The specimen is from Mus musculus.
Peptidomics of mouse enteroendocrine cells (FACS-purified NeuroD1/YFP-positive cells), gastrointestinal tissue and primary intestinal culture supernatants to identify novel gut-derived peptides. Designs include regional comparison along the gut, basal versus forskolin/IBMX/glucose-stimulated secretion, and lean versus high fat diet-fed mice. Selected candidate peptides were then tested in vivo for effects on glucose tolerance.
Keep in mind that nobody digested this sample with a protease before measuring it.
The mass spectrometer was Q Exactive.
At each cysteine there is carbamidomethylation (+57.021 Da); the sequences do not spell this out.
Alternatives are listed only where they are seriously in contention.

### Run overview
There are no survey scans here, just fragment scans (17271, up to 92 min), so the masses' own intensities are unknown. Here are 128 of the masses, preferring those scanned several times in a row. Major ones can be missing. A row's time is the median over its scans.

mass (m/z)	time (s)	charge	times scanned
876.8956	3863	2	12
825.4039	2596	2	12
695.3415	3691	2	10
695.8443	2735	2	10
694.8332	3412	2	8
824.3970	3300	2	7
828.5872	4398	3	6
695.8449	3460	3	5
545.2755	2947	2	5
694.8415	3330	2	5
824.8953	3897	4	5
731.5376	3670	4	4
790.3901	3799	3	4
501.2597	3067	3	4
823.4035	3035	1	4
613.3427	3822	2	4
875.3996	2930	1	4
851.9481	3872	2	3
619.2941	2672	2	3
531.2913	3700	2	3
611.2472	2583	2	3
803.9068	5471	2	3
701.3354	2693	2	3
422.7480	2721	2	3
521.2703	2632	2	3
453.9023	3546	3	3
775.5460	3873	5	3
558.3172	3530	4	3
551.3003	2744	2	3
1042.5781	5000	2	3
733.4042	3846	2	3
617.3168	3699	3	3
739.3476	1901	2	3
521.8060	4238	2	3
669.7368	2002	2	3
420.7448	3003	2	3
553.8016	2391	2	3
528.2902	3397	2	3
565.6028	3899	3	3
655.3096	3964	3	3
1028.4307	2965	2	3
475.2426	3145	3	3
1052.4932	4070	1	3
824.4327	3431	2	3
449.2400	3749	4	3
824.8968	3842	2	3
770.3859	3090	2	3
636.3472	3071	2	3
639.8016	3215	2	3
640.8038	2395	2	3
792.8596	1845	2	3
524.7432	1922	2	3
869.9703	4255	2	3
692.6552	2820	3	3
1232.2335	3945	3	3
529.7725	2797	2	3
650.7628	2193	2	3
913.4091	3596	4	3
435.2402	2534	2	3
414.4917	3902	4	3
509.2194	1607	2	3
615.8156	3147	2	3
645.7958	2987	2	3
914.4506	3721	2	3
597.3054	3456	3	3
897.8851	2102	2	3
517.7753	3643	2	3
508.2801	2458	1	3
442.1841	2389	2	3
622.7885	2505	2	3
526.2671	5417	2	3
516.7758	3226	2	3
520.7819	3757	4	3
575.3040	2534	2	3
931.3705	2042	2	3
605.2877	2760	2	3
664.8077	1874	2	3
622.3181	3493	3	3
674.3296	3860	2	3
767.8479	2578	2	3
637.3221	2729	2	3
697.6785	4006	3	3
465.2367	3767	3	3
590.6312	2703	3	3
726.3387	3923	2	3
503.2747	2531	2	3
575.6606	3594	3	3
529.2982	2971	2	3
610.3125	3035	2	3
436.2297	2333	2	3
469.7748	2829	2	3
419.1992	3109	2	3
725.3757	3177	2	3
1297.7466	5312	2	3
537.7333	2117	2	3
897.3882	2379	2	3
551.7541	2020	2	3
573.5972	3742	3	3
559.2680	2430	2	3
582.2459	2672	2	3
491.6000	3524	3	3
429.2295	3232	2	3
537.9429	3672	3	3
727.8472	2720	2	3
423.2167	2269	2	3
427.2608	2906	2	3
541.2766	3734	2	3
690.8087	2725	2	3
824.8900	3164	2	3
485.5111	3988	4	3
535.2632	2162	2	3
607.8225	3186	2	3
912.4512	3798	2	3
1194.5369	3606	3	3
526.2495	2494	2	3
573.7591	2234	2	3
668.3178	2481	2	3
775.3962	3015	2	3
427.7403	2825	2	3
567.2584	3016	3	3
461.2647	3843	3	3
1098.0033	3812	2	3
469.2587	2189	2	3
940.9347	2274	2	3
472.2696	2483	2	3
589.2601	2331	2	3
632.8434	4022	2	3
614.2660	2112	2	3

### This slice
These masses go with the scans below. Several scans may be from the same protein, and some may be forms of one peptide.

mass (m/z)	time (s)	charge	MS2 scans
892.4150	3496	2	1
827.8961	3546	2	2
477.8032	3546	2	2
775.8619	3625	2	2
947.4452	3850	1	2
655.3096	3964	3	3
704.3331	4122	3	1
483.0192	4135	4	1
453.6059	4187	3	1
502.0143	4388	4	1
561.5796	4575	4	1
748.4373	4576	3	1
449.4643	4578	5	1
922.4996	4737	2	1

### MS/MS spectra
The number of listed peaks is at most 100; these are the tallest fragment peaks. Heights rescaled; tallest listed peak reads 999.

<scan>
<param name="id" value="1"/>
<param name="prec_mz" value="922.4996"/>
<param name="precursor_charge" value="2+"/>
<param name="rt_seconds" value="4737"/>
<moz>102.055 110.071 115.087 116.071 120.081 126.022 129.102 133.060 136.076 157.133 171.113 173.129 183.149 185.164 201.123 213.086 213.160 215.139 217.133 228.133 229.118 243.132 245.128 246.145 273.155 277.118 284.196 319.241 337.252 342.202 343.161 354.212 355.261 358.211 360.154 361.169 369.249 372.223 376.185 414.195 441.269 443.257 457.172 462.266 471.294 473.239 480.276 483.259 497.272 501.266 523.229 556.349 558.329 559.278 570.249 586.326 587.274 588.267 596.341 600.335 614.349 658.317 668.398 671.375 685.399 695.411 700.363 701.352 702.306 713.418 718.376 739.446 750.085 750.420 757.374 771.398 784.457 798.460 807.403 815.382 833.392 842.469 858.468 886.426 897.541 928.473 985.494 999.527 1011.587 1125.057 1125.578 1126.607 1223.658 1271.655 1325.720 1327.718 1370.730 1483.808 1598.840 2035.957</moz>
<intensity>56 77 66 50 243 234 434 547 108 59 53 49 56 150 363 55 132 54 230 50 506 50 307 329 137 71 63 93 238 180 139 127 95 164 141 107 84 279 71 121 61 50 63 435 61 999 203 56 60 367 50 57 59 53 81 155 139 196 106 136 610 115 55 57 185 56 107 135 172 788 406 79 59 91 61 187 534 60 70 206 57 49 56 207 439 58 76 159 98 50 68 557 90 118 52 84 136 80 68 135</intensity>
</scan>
Rank 1: SGKVEIVAINDPFIDLN, 90%
Peak assignments: 102.055 (immonium E), 120.081 (immonium F), 133.060 (y1), 171.113 (int VA), 185.164 (int IV-CO), 213.086 (int DP), 213.160 (int IV), 215.139 (int EI-CO), 217.133 (int PF-CO), 228.133 (y2-H2O), 229.118 (y2-NH3), 243.132 (int EI), 245.128 (int PF), 246.145 (y2), 273.155 (b3), 284.196 (int IVA), 342.202 (int VEI), 343.161 (y3-H2O), 354.212 (b4-H2O), 358.211 (int PFI), 360.154 (int DPF), 361.169 (y3), 372.223 (b4), 376.185 (int FID), 414.195 (int AIND), 441.269 (int VEIV), 473.239 (int DPFI), 483.259 (b5-H2O), 501.266 (b5), 586.326 (int PFIDL), 596.341 (b6-H2O), 614.349 (b6), 695.411 (b7-H2O), 700.363 (y6-H2O), 701.352 (y6-NH3), 713.418 (b7), 718.376 (y6), 784.457 (b8), 897.541 (b9), 1011.587 (b10), 1126.607 (b11), 1223.658 (b12), 1370.730 (b13), 1483.808 (b14), 1598.840 (b15)

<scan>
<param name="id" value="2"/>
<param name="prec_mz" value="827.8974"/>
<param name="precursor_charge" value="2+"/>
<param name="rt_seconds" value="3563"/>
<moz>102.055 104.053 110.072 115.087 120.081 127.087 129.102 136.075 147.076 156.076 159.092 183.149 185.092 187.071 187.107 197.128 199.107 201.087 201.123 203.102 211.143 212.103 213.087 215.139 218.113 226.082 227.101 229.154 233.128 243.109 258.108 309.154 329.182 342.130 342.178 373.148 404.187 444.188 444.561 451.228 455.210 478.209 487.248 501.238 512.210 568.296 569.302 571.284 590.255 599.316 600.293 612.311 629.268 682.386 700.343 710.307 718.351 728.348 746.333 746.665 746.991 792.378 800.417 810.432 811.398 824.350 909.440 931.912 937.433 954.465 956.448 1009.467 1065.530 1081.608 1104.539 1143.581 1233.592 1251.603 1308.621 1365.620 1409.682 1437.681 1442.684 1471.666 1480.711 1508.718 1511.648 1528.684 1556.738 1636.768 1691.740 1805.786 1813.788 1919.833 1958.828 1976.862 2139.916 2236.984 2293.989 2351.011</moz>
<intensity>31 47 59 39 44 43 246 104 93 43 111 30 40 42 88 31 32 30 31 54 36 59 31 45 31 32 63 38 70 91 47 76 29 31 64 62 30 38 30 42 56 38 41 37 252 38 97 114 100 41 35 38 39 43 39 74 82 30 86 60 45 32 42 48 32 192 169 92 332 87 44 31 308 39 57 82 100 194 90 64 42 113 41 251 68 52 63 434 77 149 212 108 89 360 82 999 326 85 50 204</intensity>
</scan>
Rank 1: [Gln->pyro-Glu]-QERDPTNIKWGEAGA, 99%
Peak assignments: 102.055 (immonium E), 147.076 (y2), 159.092 (immonium W), 213.087 (a2), 218.113 (y3), 258.108 (int GEA), 329.182 (int TNI), 373.148 (int WGE), 444.188 (int WGEA), 512.210 (b4), 590.255 (y6), 700.343 (y7-H2O), 710.307 (b6), 718.351 (y7), 824.350 (b7), 909.440 (a8), 937.433 (b8), 1065.530 (b9), 1143.581 (y11), 1233.592 (b10-H2O), 1251.603 (b10), 1308.621 (b11), 1409.682 (a12), 1437.681 (b12), 1480.711 (a13), 1508.718 (b13)

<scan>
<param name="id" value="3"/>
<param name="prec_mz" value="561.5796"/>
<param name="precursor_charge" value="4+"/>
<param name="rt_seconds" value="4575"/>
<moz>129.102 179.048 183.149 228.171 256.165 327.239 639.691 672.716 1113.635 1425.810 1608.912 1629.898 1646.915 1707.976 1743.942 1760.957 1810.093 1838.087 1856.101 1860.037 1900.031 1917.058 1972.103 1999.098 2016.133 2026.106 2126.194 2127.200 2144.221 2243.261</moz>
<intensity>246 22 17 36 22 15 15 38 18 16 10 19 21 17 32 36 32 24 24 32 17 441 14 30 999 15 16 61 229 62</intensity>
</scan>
Rank 1: VKVGVNGFGRIGRLVTRAAIC, 90%
Peak assignments: 179.048 (y1), 228.171 (b2), 256.165 (int VGV), 327.239 (b3), 639.691 (y18^3), 672.716 (y19^3), 1425.810 (y13-NH3), 1629.898 (y15-NH3), 1646.915 (y15), 1743.942 (y16-NH3), 1760.957 (y16), 1810.093 (b17), 1860.037 (y17), 1900.031 (y18-NH3), 1917.058 (y18), 1999.098 (y19-NH3), 2016.133 (y19), 2126.194 (y20-H2O), 2127.200 (y20-NH3), 2144.221 (y20)

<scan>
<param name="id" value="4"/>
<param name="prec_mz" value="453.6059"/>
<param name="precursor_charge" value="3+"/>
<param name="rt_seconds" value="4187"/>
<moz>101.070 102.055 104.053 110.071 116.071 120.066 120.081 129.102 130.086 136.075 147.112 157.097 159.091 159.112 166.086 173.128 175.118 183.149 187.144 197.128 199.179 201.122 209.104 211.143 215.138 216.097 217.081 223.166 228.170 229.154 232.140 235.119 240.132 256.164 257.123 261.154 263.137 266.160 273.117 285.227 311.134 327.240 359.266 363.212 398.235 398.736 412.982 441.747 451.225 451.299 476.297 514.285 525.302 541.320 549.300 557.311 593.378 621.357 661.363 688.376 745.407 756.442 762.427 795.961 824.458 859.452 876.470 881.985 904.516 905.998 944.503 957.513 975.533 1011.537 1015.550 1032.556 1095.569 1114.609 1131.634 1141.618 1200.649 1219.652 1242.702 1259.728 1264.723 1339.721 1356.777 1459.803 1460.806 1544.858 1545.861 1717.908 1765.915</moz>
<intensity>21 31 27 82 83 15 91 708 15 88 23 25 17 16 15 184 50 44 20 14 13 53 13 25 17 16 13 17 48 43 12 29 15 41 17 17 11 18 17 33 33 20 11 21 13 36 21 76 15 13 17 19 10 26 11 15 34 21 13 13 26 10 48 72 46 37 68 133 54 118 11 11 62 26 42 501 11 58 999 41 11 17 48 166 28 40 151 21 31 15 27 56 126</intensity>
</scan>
Against scan 3, the neutral mass is about 884.49 Da lighter. Recurring here: that scan's b2 and b3. Moved by the same mass: that scan's y15 to 762.427 (y7 here), y16 to 876.470 (y8 here), y17 to 975.533 (y9 here), y18 to 1032.556 (y10 here), y19 to 1131.634 (y11 here).
Rank 1: VKVGVNGFGRIGR, 99%
Peak assignments: 120.081 (immonium F), 129.102 (int VG-CO), 157.097 (int VG), 175.118 (y1), 211.143 (b2-NH3), 228.170 (b2), 232.140 (y2), 256.164 (int VGV), 327.240 (b3), 541.320 (y5-NH3), 688.376 (y6-NH3), 745.407 (y7-NH3), 762.427 (y7), 859.452 (y8-NH3), 876.470 (y8), 975.533 (y9), 1015.550 (y10-NH3), 1032.556 (y10), 1114.609 (y11-NH3), 1131.634 (y11), 1242.702 (y12-NH3), 1259.728 (y12)
Likely co-fragmented peptide: SLTNGMYPHKLV (3+), giving 201.122 (b2), 359.266 (y3), 593.378 (y5), 756.442 (y6), 944.503 (y8)

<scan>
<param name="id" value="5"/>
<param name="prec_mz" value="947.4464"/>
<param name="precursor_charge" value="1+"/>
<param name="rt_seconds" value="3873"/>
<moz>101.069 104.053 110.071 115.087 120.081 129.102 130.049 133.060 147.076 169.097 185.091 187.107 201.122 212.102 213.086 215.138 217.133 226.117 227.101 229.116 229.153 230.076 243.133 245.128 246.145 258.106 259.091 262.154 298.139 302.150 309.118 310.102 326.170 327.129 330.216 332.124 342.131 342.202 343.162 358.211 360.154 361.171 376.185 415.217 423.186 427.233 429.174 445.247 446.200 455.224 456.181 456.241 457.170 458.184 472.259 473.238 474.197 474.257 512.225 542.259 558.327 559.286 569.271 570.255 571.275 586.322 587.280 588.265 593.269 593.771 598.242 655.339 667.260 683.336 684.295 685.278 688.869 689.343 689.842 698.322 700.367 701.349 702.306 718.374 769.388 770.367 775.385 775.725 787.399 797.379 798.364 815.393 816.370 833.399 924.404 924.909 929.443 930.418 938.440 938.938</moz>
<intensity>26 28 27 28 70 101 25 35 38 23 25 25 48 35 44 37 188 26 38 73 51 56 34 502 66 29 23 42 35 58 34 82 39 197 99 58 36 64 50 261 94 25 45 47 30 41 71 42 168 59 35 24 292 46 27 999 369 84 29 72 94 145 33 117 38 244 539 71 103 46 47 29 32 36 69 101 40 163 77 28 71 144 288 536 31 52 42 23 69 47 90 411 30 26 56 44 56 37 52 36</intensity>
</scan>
Against scan 1, this peptide measures about 896.55 Da lighter. Recurring here: scan 1's y1, y2, y3 and y6. Shifted by that mass: that scan's b13 to 474.197 (b4 here), b15 to 702.306 (b6 here).
Rank 1: NDPFIDLN, 99%
Peak assignments: 120.081 (immonium F), 133.060 (y1), 185.091 (int DP-CO), 201.122 (int ID-CO), 213.086 (int DP), 217.133 (int PF-CO), 229.116 (int ID), 230.076 (b2), 245.128 (int PF), 246.145 (y2), 327.129 (b3), 342.202 (int IDL), 343.162 (y3-H2O), 358.211 (int PFI), 360.154 (int DPF), 361.171 (y3), 376.185 (int FID), 446.200 (a4), 456.181 (b4-H2O), 456.241 (y4-H2O), 457.170 (b4-NH3), 473.238 (int DPFI), 474.197 (b4), 474.257 (y4), 559.286 (a5), 569.271 (b5-H2O), 570.255 (b5-NH3), 586.322 (int PFIDL), 587.280 (b5), 684.295 (b6-H2O), 685.278 (b6-NH3), 700.367 (y6-H2O), 701.349 (y6-NH3), 702.306 (b6), 718.374 (y6), 787.399 (a7), 797.379 (b7-H2O), 798.364 (b7-NH3), 815.393 (b7), 816.370 (y7-NH3), 833.399 (y7), 929.443 (parent-H2O), 930.418 (parent-NH3)

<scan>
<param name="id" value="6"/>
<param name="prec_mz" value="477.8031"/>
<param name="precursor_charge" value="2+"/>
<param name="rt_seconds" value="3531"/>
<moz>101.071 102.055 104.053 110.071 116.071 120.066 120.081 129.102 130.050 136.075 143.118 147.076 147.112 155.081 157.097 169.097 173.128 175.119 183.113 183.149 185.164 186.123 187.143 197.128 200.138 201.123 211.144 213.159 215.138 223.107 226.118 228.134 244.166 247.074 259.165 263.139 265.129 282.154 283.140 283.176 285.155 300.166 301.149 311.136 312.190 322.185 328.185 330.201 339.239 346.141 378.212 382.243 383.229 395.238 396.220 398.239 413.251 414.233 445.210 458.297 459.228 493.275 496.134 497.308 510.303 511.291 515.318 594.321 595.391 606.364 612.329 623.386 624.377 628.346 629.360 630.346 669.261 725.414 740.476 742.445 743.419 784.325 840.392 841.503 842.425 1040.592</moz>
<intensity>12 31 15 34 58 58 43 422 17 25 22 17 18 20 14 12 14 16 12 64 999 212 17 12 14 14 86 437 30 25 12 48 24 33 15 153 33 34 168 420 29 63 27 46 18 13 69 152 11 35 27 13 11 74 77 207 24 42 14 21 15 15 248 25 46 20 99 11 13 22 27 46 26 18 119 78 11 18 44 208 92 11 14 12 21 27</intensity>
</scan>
Rank 1: LVINGKPIT, 99%
Peak assignments: 102.055 (y1-H2O), 120.066 (y1), 185.164 (a2), 213.159 (b2), 215.138 (y2-H2O), 283.176 (int GKP), 285.155 (int ING), 300.166 (int NGK), 312.190 (y3-H2O), 330.201 (y3), 339.239 (int KPI), 413.251 (int INGK), 458.297 (y4), 497.308 (b5), 515.318 (y5), 612.329 (y6-NH3), 629.360 (y6), 725.414 (y7-NH3), 742.445 (y7)

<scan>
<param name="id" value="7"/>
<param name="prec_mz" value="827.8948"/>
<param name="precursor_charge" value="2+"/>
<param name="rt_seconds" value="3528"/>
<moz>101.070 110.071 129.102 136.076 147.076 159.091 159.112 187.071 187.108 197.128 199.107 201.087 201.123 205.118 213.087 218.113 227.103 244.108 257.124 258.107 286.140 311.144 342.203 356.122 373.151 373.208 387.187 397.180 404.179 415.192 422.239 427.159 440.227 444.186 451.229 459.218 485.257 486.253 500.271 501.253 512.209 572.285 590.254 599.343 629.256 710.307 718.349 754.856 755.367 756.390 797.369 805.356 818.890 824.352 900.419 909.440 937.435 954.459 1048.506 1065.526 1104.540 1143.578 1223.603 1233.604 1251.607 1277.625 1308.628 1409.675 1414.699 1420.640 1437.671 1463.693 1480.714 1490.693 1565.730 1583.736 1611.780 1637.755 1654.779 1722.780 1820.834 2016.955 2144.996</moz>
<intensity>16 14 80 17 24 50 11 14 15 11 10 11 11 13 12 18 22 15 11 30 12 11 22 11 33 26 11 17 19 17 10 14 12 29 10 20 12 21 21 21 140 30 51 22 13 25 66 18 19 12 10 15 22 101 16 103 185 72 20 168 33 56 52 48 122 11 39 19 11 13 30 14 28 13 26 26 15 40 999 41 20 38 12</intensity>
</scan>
The same precursor as scan 2. Shared peaks include that scan's b10, b11, b12, y2, y3, y6, y7 and y11.
Rank 1: [Gln->pyro-Glu]-QERDPTNIKWGEAGA, 99%
Peak assignments: 101.070 (immonium Q), 147.076 (y2), 159.091 (immonium W), 213.087 (a2), 218.113 (y3), 258.107 (int GEA), 373.151 (int WGE), 397.180 (b3), 404.179 (y5), 444.186 (int WGEA), 512.209 (b4), 590.254 (y6), 710.307 (b6), 718.349 (y7), 754.856 (b13^2), 818.890 (parent-H2O^2), 824.352 (b7), 909.440 (a8), 937.435 (b8), 1048.506 (b9-NH3), 1065.526 (b9), 1143.578 (y11), 1233.604 (b10-H2O), 1251.607 (b10), 1308.628 (b11), 1409.675 (a12), 1414.699 (y13), 1420.640 (b12-NH3), 1437.671 (b12), 1490.693 (b13-H2O), 1565.730 (b14), 1654.779 (parent)

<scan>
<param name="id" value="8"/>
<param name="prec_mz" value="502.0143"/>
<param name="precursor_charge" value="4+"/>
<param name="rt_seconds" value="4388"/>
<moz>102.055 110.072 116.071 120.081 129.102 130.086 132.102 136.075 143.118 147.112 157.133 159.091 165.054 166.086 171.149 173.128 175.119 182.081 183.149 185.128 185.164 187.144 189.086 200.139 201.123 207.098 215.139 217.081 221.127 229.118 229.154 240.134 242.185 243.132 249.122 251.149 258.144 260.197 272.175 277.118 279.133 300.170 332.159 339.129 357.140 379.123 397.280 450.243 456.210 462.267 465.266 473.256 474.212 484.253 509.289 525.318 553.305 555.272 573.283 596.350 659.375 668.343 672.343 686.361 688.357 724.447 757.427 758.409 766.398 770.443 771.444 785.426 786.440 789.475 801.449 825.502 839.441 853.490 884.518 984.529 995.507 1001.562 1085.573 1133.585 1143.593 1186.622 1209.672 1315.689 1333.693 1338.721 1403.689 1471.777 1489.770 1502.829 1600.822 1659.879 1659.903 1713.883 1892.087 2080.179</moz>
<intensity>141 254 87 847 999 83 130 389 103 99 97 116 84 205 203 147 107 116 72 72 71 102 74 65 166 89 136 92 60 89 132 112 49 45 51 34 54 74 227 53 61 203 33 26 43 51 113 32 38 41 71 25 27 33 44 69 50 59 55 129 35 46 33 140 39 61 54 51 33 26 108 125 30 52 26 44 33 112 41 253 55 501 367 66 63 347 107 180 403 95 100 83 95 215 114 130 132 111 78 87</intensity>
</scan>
Rank 1: VVESTGVFTTMEKAGAHLK, 99%
Peak assignments: 102.055 (immonium E), 110.072 (immonium H), 120.081 (immonium F), 129.102 (y1-H2O), 130.086 (y1-NH3), 147.112 (y1), 171.149 (a2), 240.134 (int TGV-H2O), 242.185 (y2-H2O), 258.144 (int TGV), 260.197 (y2), 484.253 (y9-NH3^2), 525.318 (y5), 555.272 (b6-H2O), 573.283 (b6), 596.350 (y6), 724.447 (y7), 839.441 (y16^2), 853.490 (y8), 984.529 (y9), 1085.573 (y10), 1186.622 (y11), 1315.689 (y12-H2O), 1333.693 (y12), 1471.777 (y14-H2O), 1489.770 (y14)

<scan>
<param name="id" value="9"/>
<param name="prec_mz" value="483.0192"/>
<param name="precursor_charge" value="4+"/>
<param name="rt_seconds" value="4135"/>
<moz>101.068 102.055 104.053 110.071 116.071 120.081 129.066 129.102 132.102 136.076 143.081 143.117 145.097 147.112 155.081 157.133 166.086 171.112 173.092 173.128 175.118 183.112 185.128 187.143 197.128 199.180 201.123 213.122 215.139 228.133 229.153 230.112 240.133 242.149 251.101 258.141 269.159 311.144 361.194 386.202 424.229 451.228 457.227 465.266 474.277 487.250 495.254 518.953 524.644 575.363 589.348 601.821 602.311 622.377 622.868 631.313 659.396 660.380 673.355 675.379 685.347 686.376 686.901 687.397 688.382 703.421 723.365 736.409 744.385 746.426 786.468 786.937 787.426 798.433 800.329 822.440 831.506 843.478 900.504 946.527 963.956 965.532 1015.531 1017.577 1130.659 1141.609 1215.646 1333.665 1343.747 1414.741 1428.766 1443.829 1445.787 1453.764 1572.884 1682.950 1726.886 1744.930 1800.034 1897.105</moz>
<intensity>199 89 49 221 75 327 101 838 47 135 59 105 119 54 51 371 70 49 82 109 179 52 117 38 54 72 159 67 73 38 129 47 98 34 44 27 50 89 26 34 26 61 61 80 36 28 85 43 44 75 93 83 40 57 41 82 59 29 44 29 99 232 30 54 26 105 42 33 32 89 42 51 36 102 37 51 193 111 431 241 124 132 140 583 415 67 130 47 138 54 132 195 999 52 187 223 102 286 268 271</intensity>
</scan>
Rank 1: AITATQKTVDGPSGKLWR, 99%
Peak assignments: 157.133 (a2), 175.118 (y1), 185.128 (b2), 361.194 (y2), 474.277 (y3), 659.396 (y5), 736.409 (y13^2), 746.426 (y6), 786.937 (y14^2), 798.433 (b8-NH3), 822.440 (y15^2), 843.478 (y7), 900.504 (y8), 1015.531 (y9), 1215.646 (y11), 1343.747 (y12), 1453.764 (y13-H2O), 1744.930 (y16)

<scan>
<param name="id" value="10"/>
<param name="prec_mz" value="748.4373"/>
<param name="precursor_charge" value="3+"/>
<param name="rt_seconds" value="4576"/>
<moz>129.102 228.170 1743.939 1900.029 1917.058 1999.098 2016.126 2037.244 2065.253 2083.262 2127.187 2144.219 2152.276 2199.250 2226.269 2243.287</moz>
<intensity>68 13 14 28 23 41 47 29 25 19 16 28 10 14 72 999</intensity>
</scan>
The same neutral mass as scan 3, at another charge and at about the same time. Shared peaks include that scan's b2, y18, y19 and y20.
Rank 1: VKVGVNGFGRIGRLVTRAAIC, 60%
Peak assignments: 228.170 (b2), 1743.939 (y16-NH3), 1900.029 (y18-NH3), 1917.058 (y18), 1999.098 (y19-NH3), 2016.126 (y19), 2037.244 (a20), 2065.253 (b20), 2127.187 (y20-NH3), 2144.219 (y20), 2243.287 (parent)

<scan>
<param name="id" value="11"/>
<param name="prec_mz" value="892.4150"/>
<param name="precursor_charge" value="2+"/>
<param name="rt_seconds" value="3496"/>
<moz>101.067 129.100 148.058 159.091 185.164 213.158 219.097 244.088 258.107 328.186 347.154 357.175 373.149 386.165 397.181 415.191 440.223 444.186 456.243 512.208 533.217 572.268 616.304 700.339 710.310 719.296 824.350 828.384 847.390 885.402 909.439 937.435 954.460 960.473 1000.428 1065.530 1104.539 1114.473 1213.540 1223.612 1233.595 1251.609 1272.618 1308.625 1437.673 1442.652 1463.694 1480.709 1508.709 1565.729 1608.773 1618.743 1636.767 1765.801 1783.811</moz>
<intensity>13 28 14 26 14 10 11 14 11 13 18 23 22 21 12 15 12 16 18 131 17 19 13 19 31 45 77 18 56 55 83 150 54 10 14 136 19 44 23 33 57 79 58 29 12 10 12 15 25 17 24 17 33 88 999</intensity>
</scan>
Compared with scan 2, the neutral mass is about 129.04 Da heavier. The peaks in common include scan 2's b6, b7, b8, b9, b10, b11, b12 and b13. Moved by the same mass: that scan's y3 to 347.154 (y4 here), y6 to 719.296 (y7 here), y7 to 847.390 (y8 here), y11 to 1272.618 (y12 here).
Rank 1: [Gln->pyro-Glu]-QERDPTNIKWGEAGAE, 99%
Peak assignments: 148.058 (y1), 159.091 (immonium W), 219.097 (y2), 258.107 (y3-H2O), 347.154 (y4), 373.149 (int WGE), 397.181 (b3), 415.191 (y8-H2O^2), 444.186 (int WGEA), 512.208 (b4), 533.217 (y6), 710.310 (b6), 719.296 (y7), 824.350 (b7), 828.384 (y15-NH3^2), 847.390 (y8), 909.439 (a8), 937.435 (b8), 960.473 (y9), 1065.530 (b9), 1223.612 (a10), 1233.595 (b10-H2O), 1251.609 (b10), 1272.618 (y12), 1308.625 (b11), 1437.673 (b12), 1480.709 (a13), 1508.709 (b13), 1565.729 (b14), 1608.773 (a15), 1618.743 (b15-H2O), 1636.767 (b15), 1783.811 (parent)

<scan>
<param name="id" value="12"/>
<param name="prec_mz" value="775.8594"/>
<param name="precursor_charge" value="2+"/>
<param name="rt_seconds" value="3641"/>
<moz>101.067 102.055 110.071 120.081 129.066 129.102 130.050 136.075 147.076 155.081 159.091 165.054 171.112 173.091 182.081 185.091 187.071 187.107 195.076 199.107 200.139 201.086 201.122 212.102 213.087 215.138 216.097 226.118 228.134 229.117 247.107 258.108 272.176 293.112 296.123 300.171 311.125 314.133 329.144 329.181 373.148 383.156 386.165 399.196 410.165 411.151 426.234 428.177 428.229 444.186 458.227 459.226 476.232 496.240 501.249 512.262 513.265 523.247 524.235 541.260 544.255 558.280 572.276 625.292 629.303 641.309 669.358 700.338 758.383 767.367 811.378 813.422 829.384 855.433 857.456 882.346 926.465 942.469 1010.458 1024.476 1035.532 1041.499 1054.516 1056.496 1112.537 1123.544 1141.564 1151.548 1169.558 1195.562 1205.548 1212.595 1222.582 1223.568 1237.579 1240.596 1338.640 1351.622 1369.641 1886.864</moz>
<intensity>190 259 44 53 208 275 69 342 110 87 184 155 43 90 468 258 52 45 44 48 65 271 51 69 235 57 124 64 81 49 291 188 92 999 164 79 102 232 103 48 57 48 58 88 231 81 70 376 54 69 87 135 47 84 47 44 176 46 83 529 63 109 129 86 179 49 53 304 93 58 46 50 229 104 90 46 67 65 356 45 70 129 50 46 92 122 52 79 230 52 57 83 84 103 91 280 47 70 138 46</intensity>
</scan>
Rank 1: DPTNIKWGEAGAEY, 99%
Peak assignments: 102.055 (immonium E), 129.066 (int AG), 136.075 (immonium Y), 159.091 (immonium W), 171.112 (int PT-CO), 173.091 (int EA-CO), 182.081 (y1), 185.091 (a2), 187.071 (int GE), 195.076 (b2-H2O), 199.107 (int PT), 200.139 (int NI-CO), 201.086 (int EA), 213.087 (b2), 216.097 (int TN), 228.134 (int NI), 258.108 (int GEA), 293.112 (y2-H2O), 296.123 (b3-H2O), 311.125 (y2), 314.133 (b3), 329.144 (int EAGA), 329.181 (int TNI), 373.148 (int WGE), 410.165 (b4-H2O), 411.151 (b4-NH3), 426.234 (int PTNI), 428.177 (b4), 428.229 (b7^2), 444.186 (int WGEA), 501.249 (int KWGE), 513.265 (a5), 523.247 (b5-H2O), 524.235 (b5-NH3), 541.260 (b5), 669.358 (b6), 855.433 (b7), 1010.458 (y9), 1024.476 (b9-NH3), 1041.499 (b9), 1112.537 (b10), 1123.544 (y10), 1141.564 (a11), 1151.548 (b11-H2O), 1169.558 (b11), 1212.595 (a12), 1222.582 (b12-H2O), 1223.568 (b12-NH3), 1237.579 (y11), 1240.596 (b12), 1338.640 (y12), 1351.622 (b13-H2O), 1369.641 (b13)

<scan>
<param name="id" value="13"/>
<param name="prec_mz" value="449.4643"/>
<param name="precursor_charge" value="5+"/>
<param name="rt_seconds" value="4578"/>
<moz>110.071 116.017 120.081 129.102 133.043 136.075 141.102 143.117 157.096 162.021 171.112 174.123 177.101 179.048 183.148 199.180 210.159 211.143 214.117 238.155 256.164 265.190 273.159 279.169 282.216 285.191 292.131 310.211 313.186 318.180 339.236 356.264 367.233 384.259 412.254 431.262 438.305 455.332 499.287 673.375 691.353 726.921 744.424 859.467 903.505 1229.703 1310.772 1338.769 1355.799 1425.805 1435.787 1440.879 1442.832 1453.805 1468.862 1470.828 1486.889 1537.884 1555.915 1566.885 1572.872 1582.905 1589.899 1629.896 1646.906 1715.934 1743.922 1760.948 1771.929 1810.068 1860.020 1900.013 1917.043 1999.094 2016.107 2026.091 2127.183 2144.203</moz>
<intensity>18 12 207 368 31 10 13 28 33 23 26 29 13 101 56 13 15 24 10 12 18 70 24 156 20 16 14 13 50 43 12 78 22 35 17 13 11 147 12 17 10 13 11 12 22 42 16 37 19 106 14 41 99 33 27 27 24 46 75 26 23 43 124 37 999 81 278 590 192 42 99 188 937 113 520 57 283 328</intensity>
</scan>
The same neutral mass as scan 3, at another charge and at about the same time. Recurring here: that scan's b17, y1, y15, y16, y17, y18, y19 and y20.
Rank 1: VKVGVNGFGRIGRLVTRAAIC, 99%
Peak assignments: 120.081 (immonium F), 129.102 (int VG-CO), 133.043 (immonium C(cam)), 143.117 (int IG-CO), 157.096 (int VG), 171.112 (int IG), 179.048 (y1), 210.159 (b2-H2O), 211.143 (b2-NH3), 214.117 (int VN), 256.164 (int VGV), 285.191 (int KVG), 292.131 (y2), 310.211 (b3-NH3), 356.264 (a4), 367.233 (b4-NH3), 384.259 (b4), 499.287 (b10-NH3^2), 691.353 (y6), 903.505 (y8), 1229.703 (y11), 1425.805 (y13-NH3), 1442.832 (y13), 1572.872 (y14-NH3), 1589.899 (y14), 1629.896 (y15-NH3), 1646.906 (y15), 1743.922 (y16-NH3), 1760.948 (y16), 1810.068 (b17), 1860.020 (y17), 1900.013 (y18-NH3), 1917.043 (y18), 1999.094 (y19-NH3), 2016.107 (y19), 2127.183 (y20-NH3), 2144.203 (y20)

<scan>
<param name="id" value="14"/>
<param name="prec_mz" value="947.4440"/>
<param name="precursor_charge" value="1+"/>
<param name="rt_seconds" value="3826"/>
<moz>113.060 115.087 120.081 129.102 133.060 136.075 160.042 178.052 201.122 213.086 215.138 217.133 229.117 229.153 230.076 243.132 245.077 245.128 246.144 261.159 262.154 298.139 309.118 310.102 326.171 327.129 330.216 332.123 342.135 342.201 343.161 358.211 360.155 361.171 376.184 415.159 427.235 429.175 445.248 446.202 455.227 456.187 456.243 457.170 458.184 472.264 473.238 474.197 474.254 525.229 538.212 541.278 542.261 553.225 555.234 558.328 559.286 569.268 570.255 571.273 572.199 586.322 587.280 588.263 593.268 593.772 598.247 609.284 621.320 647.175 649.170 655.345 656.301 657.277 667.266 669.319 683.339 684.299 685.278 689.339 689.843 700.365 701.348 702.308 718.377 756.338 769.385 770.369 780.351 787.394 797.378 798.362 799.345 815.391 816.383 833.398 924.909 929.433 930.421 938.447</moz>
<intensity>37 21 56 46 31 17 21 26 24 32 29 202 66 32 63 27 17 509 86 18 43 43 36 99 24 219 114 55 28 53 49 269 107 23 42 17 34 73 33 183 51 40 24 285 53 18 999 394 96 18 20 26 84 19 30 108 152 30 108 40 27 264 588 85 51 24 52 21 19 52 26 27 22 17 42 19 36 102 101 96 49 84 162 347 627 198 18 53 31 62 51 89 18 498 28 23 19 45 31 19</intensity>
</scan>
The same precursor as scan 5. The peaks in common include that scan's b6, b7, y1, y2, y3, y4, y6 and y7.
Rank 1: NDPFIDLN, 99%
Peak assignments: 120.081 (immonium F), 133.060 (y1), 201.122 (int ID-CO), 213.086 (int DP), 217.133 (int PF-CO), 229.117 (int ID), 230.076 (b2), 245.128 (int PF), 246.144 (y2), 261.159 (int FI), 327.129 (b3), 342.201 (int IDL), 343.161 (y3-H2O), 358.211 (int PFI), 360.155 (int DPF), 361.171 (y3), 376.184 (int FID), 446.202 (a4), 456.187 (b4-H2O), 456.243 (y4-H2O), 457.170 (b4-NH3), 473.238 (int DPFI), 474.197 (b4), 474.254 (y4), 559.286 (a5), 569.268 (b5-H2O), 570.255 (b5-NH3), 586.322 (int PFIDL), 587.280 (b5), 621.320 (y5), 684.299 (b6-H2O), 685.278 (b6-NH3), 700.365 (y6-H2O), 701.348 (y6-NH3), 702.308 (b6), 718.377 (y6), 787.394 (a7), 797.378 (b7-H2O), 798.362 (b7-NH3), 815.391 (b7), 816.383 (y7-NH3), 833.398 (y7), 929.433 (parent-H2O), 930.421 (parent-NH3)

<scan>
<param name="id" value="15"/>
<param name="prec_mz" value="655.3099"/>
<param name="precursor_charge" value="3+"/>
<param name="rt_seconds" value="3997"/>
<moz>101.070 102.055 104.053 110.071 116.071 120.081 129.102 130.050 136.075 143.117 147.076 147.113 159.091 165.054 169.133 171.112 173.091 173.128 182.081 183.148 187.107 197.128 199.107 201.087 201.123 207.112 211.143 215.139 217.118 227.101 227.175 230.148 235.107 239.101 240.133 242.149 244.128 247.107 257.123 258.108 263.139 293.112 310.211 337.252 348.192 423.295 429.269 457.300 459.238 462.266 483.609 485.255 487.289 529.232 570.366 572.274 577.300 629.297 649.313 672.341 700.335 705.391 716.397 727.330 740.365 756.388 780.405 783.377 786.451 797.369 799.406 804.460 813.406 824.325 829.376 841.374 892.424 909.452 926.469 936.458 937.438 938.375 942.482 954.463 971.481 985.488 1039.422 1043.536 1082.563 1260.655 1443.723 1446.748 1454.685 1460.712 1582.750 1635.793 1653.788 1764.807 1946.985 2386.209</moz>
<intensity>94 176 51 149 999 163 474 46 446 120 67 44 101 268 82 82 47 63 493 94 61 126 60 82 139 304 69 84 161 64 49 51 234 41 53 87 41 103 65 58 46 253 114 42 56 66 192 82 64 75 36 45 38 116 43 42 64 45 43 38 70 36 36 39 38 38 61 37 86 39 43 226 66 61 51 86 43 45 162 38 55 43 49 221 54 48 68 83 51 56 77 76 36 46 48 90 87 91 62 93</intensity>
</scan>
Against scan 12, the neutral mass is about 413.20 Da heavier. Recurring here: that scan's y1. Shifted by that mass: that scan's b3 to 727.330 (b6 here), b4 to 841.374 (b7 here), b5 to 954.463 (b8 here), b6 to 1082.563 (b9 here), b9 to 1454.685 (b12 here).
Rank 1: QERDPTNIKWGEAGAEY, 99%
Peak assignments: 101.070 (a1), 102.055 (immonium E), 136.075 (immonium Y), 159.091 (immonium W), 182.081 (y1), 258.108 (b2), 293.112 (y2-H2O), 529.232 (b4), 649.313 (parent-H2O^3), 727.330 (b6), 783.377 (b14-NH3^2), 841.374 (b7), 926.469 (a8), 936.458 (b8-H2O), 937.438 (b8-NH3), 954.463 (b8), 1082.563 (b9), 1454.685 (b12), 1582.750 (b14), 1635.793 (b15-H2O), 1653.788 (b15), 1764.807 (b16-H2O)

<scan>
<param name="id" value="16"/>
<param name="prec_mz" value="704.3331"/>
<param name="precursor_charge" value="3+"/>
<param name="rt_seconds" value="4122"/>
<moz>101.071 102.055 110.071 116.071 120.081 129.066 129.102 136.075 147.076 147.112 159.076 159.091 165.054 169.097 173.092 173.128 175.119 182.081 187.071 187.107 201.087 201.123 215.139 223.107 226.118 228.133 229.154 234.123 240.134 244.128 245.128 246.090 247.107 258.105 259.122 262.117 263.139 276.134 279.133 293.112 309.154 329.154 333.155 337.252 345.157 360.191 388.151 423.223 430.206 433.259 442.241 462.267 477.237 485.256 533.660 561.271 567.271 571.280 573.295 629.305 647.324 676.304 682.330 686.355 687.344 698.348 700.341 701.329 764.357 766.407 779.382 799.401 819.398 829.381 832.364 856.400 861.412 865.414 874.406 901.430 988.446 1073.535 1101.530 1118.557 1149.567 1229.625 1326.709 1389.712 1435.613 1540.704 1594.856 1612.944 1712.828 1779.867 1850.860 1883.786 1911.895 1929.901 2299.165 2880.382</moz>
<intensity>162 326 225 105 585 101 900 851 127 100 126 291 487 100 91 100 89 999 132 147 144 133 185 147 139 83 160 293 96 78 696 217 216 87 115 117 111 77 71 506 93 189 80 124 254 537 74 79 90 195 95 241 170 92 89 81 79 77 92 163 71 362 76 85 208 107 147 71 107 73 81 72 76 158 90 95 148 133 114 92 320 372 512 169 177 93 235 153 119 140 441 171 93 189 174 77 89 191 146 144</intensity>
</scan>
Against scan 15, the neutral mass is about 147.07 Da heavier. The peaks in common include that scan's y1. Shifted by that mass: scan 15's b4 to 676.304 (b5 here), b6 to 874.406 (b7 here), b7 to 988.446 (b8 here), b8 to 1101.530 (b9 here), b9 to 1229.625 (b10 here).
Rank 1: FQERDPTNIKWGEAGAEY, 99%
Peak assignments: 101.071 (immonium Q), 102.055 (immonium E), 120.081 (immonium F), 136.075 (immonium Y), 159.091 (immonium W), 182.081 (y1), 276.134 (b2), 293.112 (y2-H2O), 388.151 (b3-NH3), 561.271 (b4), 676.304 (b5), 856.400 (b7-H2O), 865.414 (b15^2), 874.406 (b7), 988.446 (b8), 1073.535 (a9), 1101.530 (b9), 1229.625 (b10), 1911.895 (b17-H2O), 1929.901 (b17)

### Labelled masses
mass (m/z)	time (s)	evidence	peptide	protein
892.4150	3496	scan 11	[Gln->pyro-Glu]-QERDPTNIKWGEAGAE	Gapdh
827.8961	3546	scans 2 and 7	[Gln->pyro-Glu]-QERDPTNIKWGEAGA	Gapdh
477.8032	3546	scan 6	LVINGKPIT	Gapdh
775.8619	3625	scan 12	DPTNIKWGEAGAEY	Gapdh
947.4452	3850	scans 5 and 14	NDPFIDLN	Gapdh
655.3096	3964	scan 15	QERDPTNIKWGEAGAEY	Gapdh
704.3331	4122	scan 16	FQERDPTNIKWGEAGAEY	Gapdh
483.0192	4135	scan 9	AITATQKTVDGPSGKLWR	Gapdh
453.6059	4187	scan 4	VKVGVNGFGRIGR	Gapdh
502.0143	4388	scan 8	VVESTGVFTTMEKAGAHLK	Gapdh
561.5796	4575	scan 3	VKVGVNGFGRIGRLVTRAAIC	Gapdh
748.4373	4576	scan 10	VKVGVNGFGRIGRLVTRAAIC (uncertain)	Gapdh, if the peptide is right
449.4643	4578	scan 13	VKVGVNGFGRIGRLVTRAAIC	Gapdh
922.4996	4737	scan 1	SGKVEIVAINDPFIDLN	Gapdh

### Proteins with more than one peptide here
- Scans 1, 2, 3, 4, 5, 6, 7, 8, 9, 11, 12, 13, 14, 15 and 16: 12 peptides of Glyceraldehyde-3-phosphate dehydrogenase (Gapdh, P16858). These scans cover residues 2-39, 65-73, 75-111 and 178-195 of its 333 residues. Scan 10 may belong here too.